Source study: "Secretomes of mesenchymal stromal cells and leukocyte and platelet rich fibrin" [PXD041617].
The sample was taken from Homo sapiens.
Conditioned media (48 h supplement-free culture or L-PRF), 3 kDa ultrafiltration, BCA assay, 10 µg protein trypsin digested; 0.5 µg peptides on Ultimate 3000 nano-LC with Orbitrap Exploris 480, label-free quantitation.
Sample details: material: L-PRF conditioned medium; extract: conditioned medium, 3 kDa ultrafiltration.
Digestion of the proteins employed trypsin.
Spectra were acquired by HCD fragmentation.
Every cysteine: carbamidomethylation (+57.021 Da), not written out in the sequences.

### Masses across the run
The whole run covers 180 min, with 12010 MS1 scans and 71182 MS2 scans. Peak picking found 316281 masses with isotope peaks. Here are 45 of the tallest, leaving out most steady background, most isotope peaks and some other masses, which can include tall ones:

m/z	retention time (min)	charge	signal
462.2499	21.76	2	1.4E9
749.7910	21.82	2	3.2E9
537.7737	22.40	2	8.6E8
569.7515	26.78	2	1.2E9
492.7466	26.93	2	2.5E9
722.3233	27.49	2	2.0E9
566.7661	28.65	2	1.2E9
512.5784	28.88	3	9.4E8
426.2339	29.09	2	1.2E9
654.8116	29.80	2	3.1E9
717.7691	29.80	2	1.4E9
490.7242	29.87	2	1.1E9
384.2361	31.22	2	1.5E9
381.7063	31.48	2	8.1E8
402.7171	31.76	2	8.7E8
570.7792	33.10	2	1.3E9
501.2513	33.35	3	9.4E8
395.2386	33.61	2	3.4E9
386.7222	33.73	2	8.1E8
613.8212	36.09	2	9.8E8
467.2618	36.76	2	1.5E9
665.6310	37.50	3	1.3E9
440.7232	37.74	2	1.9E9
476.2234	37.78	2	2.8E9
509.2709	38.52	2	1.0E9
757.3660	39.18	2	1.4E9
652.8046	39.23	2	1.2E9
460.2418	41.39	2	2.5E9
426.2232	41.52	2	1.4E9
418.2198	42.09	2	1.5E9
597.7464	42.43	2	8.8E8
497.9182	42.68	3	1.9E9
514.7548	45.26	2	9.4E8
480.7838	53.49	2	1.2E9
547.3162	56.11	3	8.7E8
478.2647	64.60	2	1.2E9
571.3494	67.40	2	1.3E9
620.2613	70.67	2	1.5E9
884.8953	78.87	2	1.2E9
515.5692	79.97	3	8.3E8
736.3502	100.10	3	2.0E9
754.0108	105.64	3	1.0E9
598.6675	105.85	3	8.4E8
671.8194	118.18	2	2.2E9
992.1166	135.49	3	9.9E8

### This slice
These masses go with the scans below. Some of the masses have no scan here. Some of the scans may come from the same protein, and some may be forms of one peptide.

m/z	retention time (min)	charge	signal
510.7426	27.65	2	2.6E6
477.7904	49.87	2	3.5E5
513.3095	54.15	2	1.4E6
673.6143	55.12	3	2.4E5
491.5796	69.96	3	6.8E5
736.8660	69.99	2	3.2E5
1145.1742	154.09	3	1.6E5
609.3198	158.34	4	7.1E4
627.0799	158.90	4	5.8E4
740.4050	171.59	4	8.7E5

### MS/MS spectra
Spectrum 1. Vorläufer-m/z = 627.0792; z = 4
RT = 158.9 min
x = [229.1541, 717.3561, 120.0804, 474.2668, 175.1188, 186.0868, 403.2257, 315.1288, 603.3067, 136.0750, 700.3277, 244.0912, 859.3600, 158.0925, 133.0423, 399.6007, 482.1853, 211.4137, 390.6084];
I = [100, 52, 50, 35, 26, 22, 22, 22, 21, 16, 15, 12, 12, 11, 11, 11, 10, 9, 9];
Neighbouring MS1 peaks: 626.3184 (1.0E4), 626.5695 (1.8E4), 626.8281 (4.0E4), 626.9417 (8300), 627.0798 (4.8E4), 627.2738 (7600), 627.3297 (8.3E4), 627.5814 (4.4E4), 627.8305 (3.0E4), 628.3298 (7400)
Likeliest peptide: ANELSVDEAALHAAVIAINEAIDR
Confidence in the match: fairly high, 90%
Also possible: none in contention
Peak annotations:
- 158.0925: a2+
- 175.1188: y1+
- 186.0868: b2+
- 244.0912: NE internal
- 315.1288: b3+
- 403.2257: y3+
- 474.2668: y4+
- 603.3067: y5+
- 700.3277: y6-NH3+
- 717.3561: y6+

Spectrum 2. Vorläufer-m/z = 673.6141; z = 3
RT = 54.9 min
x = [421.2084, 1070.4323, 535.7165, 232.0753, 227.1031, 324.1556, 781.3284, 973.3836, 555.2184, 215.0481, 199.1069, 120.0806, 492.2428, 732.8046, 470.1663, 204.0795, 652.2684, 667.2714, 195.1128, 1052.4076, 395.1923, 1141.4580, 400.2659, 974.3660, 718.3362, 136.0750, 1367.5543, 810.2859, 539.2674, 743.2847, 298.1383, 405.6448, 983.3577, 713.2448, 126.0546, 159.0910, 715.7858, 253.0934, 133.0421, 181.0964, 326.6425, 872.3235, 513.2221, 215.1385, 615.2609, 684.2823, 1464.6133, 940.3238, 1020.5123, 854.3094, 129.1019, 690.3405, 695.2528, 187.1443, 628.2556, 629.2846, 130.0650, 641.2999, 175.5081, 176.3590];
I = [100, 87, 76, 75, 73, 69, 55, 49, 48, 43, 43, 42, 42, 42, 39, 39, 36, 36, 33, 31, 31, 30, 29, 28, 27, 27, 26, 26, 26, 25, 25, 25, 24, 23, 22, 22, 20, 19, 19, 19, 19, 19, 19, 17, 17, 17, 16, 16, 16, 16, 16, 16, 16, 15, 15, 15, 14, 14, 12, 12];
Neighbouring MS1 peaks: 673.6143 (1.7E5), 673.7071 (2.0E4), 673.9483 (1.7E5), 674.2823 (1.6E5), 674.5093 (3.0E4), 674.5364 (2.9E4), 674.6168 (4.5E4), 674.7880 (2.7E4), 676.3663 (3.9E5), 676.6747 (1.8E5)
Likeliest peptide: ACPEPPPEAPTEDDHDEL
Confidence in the match: high, 99%
Also possible: none in contention
Peak annotations:
- 133.0421: immonium C(cam)
- 204.0795: a2+
- 232.0753: b2+
- 298.1383: PEA internal
- 324.1556: PEP internal
- 395.1923: PPEA internal
- 421.2084: PEPP internal
- 492.2428: PPPEA internal
- 513.2221: y4+
- 535.7165: y9++
- 555.2184: b5+
- 628.2556: y5+
- 652.2684: b6+
- 684.2823: y12++
- 732.8046: y13++
- 743.2847: y6+
- 781.3284: y14++
- 854.3094: y7-H2O+
- 872.3235: y7+
- 973.3836: y8+
- 1052.4076: y9-H2O+
- 1070.4323: y9+
- 1141.4580: y10+
- 1367.5543: y12+
- 1464.6133: y13+

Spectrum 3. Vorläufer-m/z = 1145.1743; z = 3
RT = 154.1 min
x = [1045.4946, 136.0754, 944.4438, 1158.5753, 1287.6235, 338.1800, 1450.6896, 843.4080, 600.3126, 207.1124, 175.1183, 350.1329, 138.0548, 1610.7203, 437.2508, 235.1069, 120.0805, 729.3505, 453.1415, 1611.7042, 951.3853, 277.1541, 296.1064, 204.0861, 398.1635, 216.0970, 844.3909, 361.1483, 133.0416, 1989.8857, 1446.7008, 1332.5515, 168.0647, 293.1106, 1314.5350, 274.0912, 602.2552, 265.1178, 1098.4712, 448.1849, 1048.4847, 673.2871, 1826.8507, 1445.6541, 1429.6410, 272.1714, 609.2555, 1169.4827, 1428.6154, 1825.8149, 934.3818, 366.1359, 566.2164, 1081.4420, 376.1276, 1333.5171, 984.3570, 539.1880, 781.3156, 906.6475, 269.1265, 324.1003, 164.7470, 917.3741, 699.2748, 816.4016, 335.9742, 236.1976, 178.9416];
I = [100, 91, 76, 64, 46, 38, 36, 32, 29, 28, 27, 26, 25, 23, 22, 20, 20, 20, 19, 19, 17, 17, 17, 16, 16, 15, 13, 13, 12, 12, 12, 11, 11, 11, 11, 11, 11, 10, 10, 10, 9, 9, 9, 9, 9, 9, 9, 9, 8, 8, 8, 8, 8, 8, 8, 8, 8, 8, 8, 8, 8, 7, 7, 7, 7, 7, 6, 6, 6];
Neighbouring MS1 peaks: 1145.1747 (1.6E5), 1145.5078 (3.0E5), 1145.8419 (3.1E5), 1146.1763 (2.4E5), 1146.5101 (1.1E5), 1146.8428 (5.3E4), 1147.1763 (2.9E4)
Likeliest peptide: SFDFGPNGEFAYLYSQCYELTTNEYVYR
Confidence in the match: high, 99%
Also possible: none in contention
Peak annotations:
- 120.0805: immonium F
- 133.0416: immonium C(cam)
- 136.0754: immonium Y
- 175.1183: y1+
- 207.1124: a2+
- 216.0970: SQ internal
- 235.1069: b2+
- 265.1178: YE-CO internal
- 269.1265: GPN internal
- 277.1541: YL internal
- 293.1106: YE internal
- 296.1064: CY-CO internal
- 324.1003: CY internal
- 338.1800: y2+
- 350.1329: b3+
- 376.1276: SQC internal
- 398.1635: PNGE internal
- 437.2508: y3+
- 448.1849: NGEF internal
- 453.1415: CYE internal
- 539.1880: YSQC internal
- 600.3126: y4+
- 729.3505: y5+
- 843.4080: y6+
- 944.4438: y7+
- 951.3853: b9+
- 1045.4946: y8+
- 1081.4420: b10-NH3+
- 1098.4712: b10+
- 1158.5753: y9+
- 1169.4827: b11+
- 1287.6235: y10+
- 1314.5350: b12-H2O+
- 1332.5515: b12+
- 1428.6154: b13-NH3+
- 1445.6541: b13+
- 1450.6896: y11+
- 1610.7203: y12+
- 1825.8149: y14+

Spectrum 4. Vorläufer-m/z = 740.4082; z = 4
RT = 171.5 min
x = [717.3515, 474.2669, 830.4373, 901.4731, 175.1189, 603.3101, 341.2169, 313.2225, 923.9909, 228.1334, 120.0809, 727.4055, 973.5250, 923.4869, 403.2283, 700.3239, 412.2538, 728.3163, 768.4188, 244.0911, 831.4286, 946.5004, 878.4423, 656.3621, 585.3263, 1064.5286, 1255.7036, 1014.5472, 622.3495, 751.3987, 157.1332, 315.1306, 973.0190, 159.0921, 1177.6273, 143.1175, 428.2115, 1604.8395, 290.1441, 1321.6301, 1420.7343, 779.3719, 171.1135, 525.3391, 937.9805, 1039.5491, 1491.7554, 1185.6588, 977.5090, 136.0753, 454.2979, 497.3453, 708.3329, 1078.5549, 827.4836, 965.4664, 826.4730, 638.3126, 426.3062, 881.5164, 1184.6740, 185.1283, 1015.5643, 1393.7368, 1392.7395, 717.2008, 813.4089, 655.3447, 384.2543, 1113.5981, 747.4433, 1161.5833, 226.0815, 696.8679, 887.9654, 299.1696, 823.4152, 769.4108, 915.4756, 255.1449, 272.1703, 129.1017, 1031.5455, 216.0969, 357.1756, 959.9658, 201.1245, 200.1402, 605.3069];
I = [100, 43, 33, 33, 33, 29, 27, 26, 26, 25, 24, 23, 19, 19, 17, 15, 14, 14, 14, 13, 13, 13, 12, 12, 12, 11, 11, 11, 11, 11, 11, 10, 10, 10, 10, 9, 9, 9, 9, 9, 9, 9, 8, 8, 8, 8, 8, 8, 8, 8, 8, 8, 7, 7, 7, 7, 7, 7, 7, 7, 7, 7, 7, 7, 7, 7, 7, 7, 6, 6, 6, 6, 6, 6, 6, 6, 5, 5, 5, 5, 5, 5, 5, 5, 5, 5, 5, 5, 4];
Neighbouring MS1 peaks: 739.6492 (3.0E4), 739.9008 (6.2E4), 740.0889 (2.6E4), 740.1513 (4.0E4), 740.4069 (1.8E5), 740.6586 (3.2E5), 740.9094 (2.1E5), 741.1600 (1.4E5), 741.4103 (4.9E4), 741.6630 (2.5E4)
Against scan 1, the neutral mass is about 453.32 Da heavier. The peaks in common include scan 1's y1+, y3+, y4+, y5+ and y6+.
Likeliest peptide: IGGILANELSVDEAALHAAVIAINEAIDR
Confidence in the match: fairly high, 90%
Also possible: none in contention
Peak annotations:
- 143.1175: a2+
- 157.1332: LA-CO internal
- 171.1135: b2+
- 175.1189: y1+
- 185.1283: LA internal
- 200.1402: a3+
- 201.1245: LS internal
- 216.0969: NE-CO internal
- 226.0815: NE-H2O internal
- 228.1334: b3+
- 244.0911: NE internal
- 290.1441: y2+
- 299.1696: LAN internal
- 313.2225: a4+
- 315.1306: ANE internal
- 341.2169: b4+
- 357.1756: NEL internal
- 403.2283: y3+
- 412.2538: ILAN internal
- 426.3062: a5+
- 428.2115: LANE internal
- 454.2979: b5+
- 474.2669: y4+
- 497.3453: a6+
- 525.3391: b6+
- 603.3101: y5+
- 622.3495: b7-NH3+
- 700.3239: y6-NH3+
- 717.3515: y6+
- 751.3987: b8-NH3+
- 768.4188: b8+
- 813.4089: y7-NH3+
- 830.4373: y7+
- 881.5164: b9+
- 887.9654: b18++
- 901.4731: y8+
- 923.4869: b19++
- 923.9909: b19++ isotope
- 937.9805: y18-NH3++
- 946.5004: y18++
- 973.0190: b20++
- 973.5250: b20++ isotope
- 1014.5472: y9+
- 1039.5491: y20++
- 1184.6740: y11+
- 1255.7036: y12+
- 1392.7395: y13+
- 1393.7368: y13+ isotope

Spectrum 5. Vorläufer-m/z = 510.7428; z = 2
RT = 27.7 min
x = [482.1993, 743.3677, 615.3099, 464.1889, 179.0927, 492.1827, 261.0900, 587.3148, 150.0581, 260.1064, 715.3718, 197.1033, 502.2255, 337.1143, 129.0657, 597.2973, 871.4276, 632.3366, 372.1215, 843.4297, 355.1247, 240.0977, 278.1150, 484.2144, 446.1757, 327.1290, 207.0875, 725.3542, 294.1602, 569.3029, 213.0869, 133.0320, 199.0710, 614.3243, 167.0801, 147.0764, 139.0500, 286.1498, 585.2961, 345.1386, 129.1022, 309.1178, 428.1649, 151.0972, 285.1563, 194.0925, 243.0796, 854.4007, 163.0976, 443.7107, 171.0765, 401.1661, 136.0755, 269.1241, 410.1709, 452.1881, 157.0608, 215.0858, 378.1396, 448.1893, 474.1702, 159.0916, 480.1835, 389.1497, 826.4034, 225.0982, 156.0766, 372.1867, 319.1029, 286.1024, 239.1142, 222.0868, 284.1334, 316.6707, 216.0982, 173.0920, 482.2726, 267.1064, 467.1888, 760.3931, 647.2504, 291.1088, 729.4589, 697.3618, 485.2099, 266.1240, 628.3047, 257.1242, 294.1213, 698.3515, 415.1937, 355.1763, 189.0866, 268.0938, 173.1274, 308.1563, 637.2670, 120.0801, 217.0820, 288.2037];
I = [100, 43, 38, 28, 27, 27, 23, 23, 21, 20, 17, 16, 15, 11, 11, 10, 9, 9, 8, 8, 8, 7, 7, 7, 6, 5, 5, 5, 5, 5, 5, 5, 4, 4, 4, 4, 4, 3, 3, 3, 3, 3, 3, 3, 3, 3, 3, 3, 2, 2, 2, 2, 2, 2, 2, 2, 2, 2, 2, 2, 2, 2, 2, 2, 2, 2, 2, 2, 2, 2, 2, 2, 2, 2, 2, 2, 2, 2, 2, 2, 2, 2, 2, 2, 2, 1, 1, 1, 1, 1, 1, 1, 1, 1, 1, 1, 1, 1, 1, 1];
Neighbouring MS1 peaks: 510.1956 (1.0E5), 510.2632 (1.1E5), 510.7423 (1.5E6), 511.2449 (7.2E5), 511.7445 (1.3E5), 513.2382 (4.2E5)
Likeliest peptide: ERESLQQM
Confidence in the match: high, 99%
Also possible: none in contention
Peak annotations:
- 150.0581: y1+
- 260.1064: y2-H2O+
- 261.0900: y2-NH3+
- 269.1241: b2-NH3+
- 278.1150: y2+
- 286.1498: b2+
- 308.1563: b5++
- 372.1867: b6++
- 389.1497: y3-NH3+
- 415.1937: b3+
- 484.2144: b4-H2O+
- 502.2255: b4+
- 587.3148: a5+
- 597.2973: b5-H2O+
- 615.3099: b5+
- 715.3718: a6+
- 725.3542: b6-H2O+
- 743.3677: b6+
- 843.4297: a7+
- 854.4007: b7-NH3+
- 871.4276: b7+

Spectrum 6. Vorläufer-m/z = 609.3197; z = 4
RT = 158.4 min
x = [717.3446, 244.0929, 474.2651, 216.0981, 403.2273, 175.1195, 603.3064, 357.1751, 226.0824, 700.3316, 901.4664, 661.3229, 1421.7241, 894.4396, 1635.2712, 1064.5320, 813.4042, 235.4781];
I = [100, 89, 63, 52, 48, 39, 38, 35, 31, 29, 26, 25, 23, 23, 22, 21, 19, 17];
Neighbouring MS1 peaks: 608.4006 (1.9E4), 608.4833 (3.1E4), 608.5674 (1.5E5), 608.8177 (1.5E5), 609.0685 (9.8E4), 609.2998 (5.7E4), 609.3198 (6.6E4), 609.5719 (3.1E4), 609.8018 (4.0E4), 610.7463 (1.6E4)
Compared with scan 1, this peptide measures about 71.04 Da lighter. Shared peaks include that scan's y1+, y3+, y4+, y5+ and y6+. Shifted by that mass: scan 1's b3+ to 244.0929 (b2+ here).
Likeliest peptide: NELSVDEAALHAAVIAINEAIDR
Confidence in the match: fairly high, 90%
Also possible: none in contention
Peak annotations:
- 175.1195: y1+
- 216.0981: a2+
- 226.0824: b2-H2O+
- 244.0929: b2+
- 357.1751: b3+
- 403.2273: y3+
- 474.2651: y4+
- 603.3064: y5+
- 661.3229: b13++
- 700.3316: y6-NH3+
- 717.3446: y6+
- 813.4042: y7-NH3+
- 901.4664: y8+
- 1064.5320: b21-NH3++

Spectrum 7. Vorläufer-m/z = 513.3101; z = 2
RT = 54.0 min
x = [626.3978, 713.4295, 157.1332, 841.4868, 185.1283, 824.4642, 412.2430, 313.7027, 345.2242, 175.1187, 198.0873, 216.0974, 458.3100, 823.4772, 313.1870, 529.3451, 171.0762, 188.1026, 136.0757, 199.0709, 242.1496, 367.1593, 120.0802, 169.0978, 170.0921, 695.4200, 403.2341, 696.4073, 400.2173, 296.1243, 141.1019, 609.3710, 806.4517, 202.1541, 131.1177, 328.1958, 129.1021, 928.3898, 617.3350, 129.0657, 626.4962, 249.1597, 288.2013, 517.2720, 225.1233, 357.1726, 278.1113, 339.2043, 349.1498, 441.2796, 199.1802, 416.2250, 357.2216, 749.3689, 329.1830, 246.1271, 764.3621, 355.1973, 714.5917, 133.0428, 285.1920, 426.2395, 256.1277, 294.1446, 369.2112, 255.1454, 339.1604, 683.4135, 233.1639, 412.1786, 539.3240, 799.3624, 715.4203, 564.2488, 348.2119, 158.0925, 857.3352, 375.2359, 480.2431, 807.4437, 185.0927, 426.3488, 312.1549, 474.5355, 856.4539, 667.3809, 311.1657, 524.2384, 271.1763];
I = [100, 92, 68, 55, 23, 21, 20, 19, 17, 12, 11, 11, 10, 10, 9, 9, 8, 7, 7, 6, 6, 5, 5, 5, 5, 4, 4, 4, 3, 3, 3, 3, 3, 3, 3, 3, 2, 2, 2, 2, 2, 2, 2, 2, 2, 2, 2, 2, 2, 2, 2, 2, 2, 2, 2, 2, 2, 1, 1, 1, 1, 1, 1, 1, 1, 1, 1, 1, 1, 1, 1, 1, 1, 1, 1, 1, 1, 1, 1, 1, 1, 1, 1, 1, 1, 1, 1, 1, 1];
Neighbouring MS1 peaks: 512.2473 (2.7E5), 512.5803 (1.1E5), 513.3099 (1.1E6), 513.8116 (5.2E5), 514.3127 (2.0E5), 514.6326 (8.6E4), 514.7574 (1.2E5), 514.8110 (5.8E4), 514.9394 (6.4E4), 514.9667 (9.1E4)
Likeliest peptide: ALQSPALGLR
Confidence in the match: high, 99%
Also possible: none in contention
Peak annotations:
- 141.1019: PA-CO internal
- 157.1332: a2+
- 158.0925: y1-NH3+
- 169.0978: PA internal
- 175.1187: y1+
- 185.0927: SP internal
- 185.1283: b2+
- 188.1026: QS-CO internal
- 198.0873: QS-H2O internal
- 216.0974: QS internal
- 242.1496: LQ internal
- 256.1277: SPA internal
- 271.1763: y2-NH3+
- 285.1920: a3+
- 288.2013: y2+
- 313.1870: b3+
- 313.7027: y6++
- 328.1958: y3-NH3+
- 329.1830: LQS internal
- 339.2043: PALG internal
- 345.2242: y3+
- 348.2119: y7-H2O++
- 357.2216: y7++
- 369.2112: SPAL internal
- 400.2173: b4+
- 412.2430: y8-H2O++
- 441.2796: y4-NH3+
- 458.3100: y4+
- 480.2431: b5-NH3+
- 529.3451: y5+
- 609.3710: y6-NH3+
- 626.3978: y6+
- 695.4200: y7-H2O+
- 696.4073: y7-NH3+
- 713.4295: y7+
- 823.4772: y8-H2O+
- 824.4642: y8-NH3+
- 841.4868: y8+

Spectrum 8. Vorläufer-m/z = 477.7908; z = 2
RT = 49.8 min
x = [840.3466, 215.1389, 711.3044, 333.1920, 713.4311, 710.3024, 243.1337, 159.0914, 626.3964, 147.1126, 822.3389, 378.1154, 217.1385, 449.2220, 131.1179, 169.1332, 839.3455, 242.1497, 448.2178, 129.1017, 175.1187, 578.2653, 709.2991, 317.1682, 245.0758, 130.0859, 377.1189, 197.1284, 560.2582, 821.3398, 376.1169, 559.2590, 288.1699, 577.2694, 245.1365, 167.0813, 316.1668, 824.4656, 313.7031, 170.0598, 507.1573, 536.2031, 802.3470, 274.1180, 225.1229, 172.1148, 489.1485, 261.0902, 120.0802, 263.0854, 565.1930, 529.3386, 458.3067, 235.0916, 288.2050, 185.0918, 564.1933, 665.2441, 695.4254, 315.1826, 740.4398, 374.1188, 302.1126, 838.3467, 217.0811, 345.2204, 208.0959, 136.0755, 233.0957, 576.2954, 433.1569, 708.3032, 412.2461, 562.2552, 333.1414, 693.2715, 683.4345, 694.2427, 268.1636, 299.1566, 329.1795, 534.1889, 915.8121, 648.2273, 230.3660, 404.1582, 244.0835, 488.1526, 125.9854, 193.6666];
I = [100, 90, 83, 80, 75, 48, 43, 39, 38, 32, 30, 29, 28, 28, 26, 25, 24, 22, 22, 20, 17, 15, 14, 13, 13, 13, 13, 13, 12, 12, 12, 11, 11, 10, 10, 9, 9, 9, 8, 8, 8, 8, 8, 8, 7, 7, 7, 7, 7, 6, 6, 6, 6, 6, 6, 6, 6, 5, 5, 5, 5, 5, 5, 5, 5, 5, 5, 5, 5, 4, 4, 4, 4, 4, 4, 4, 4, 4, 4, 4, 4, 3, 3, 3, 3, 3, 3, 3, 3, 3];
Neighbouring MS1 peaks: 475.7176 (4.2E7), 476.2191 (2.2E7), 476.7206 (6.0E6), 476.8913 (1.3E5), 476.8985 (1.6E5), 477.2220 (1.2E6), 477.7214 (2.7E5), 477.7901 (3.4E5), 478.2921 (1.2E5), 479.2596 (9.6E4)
Against scan 7, the neutral mass is about 71.04 Da lighter. Recurring here: that scan's y1+, y2+, y3+, y4+, y5+, y6+, y6++ and y7+. Moved by the same mass: that scan's b3+ to 242.1497 (b2+ here), b4+ to 329.1795 (b3+ here).
Likeliest peptide: LQSPALGLR
Confidence in the match: high, 99%
Also possible: none in contention
Peak annotations:
- 175.1187: y1+
- 225.1229: b2-NH3+
- 242.1497: b2+
- 288.2050: y2+
- 313.7031: y6++
- 329.1795: b3+
- 345.2204: y3+
- 412.2461: y8-H2O++
- 458.3067: y4+
- 529.3386: y5+
- 626.3964: y6+
- 695.4254: y7-H2O+
- 713.4311: y7+
- 824.4656: y8-NH3+

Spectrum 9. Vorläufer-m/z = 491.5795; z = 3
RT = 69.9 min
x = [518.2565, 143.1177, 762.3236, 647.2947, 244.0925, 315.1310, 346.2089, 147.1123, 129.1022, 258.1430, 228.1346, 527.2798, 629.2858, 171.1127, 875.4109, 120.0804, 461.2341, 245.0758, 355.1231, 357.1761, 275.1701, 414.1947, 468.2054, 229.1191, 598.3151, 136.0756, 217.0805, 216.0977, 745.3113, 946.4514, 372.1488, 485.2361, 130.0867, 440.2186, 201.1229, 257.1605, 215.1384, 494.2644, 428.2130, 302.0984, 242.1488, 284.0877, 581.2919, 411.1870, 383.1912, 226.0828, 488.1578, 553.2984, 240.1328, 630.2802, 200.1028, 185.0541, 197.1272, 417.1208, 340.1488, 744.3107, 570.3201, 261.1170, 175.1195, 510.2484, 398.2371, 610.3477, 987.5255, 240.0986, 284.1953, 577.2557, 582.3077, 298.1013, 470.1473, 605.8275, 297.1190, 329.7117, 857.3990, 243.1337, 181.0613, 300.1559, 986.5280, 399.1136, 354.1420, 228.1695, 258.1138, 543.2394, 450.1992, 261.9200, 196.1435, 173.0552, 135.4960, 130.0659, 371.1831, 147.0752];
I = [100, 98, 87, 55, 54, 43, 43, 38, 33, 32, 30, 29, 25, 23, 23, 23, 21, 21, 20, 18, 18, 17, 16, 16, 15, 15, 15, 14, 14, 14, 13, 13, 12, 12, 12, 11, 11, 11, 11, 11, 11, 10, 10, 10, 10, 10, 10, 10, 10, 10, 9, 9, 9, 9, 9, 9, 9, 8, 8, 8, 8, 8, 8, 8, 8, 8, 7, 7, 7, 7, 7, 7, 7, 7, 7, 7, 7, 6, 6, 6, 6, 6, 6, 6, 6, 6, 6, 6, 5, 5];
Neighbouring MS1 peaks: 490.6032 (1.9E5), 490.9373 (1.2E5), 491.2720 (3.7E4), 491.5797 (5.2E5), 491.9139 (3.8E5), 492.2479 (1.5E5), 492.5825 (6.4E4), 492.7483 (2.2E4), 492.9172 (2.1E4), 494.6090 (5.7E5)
Likeliest peptide: GLINEALDEGDAQK
Confidence in the match: high, 99%
Also possible: none in contention
Peak annotations:
- 129.1022: y1-H2O+
- 130.0867: y1-NH3+
- 143.1177: a2+
- 147.1123: y1+
- 171.1127: b2+
- 173.0552: GD internal
- 200.1028: AQ internal
- 201.1229: LD-CO internal
- 216.0977: NE-CO internal
- 217.0805: DE-CO internal
- 226.0828: NE-H2O internal
- 228.1346: IN internal
- 229.1191: LD internal
- 244.0925: NE internal
- 245.0758: DE internal
- 257.1605: y2-H2O+
- 258.1430: y2-NH3+
- 275.1701: y2+
- 284.0877: DEG-H2O internal
- 284.1953: b3+
- 297.1190: NEA-H2O internal
- 300.1559: ALD internal
- 302.0984: DEG internal
- 315.1310: NEA internal
- 346.2089: y3+
- 357.1761: INE internal
- 372.1488: GDAQ internal
- 398.2371: b4+
- 417.1208: DEGD internal
- 428.2130: INEA internal
- 461.2341: y4+
- 510.2484: b5-NH3+
- 518.2565: y5+
- 527.2798: b5+
- 570.3201: a6+
- 581.2919: b6-NH3+
- 598.3151: b6+
- 629.2858: y6-H2O+
- 630.2802: y6-NH3+
- 647.2947: y6+
- 744.3107: y7-H2O+
- 762.3236: y7+
- 857.3990: y8-H2O+
- 875.4109: y8+
- 946.4514: y9+

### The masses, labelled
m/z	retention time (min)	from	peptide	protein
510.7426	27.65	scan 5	ERESLQQM	PRKCSH
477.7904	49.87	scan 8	LQSPALGLR	IQGAP1
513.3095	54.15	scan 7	ALQSPALGLR	IQGAP1
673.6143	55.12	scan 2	ACPEPPPEAPTEDDHDEL	PRKCSH
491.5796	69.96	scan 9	GLINEALDEGDAQK	IQGAP1
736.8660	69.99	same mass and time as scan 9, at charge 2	GLINEALDEGDAQK	IQGAP1
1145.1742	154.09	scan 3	SFDFGPNGEFAYLYSQCYELTTNEYVYR	PRKCSH
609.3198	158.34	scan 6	NELSVDEAALHAAVIAINEAIDR	IQGAP1
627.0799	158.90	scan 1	ANELSVDEAALHAAVIAINEAIDR	IQGAP1
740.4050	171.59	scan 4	IGGILANELSVDEAALHAAVIAINEAIDR	IQGAP1

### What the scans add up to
- Scans 1, 4, 6, 7, 8 and 9: 6 peptides of Ras GTPase-activating-like protein IQGAP1 (IQGAP1, P46940). These scans cover residues 202-230, 327-336 and 543-556 of its 1657 residues.
- Scans 2, 3 and 5: 3 peptides of Glucosidase 2 subunit beta (PRKCSH, P14314). These scans cover residues 123-130, 399-426 and 511-528 of its 528 residues.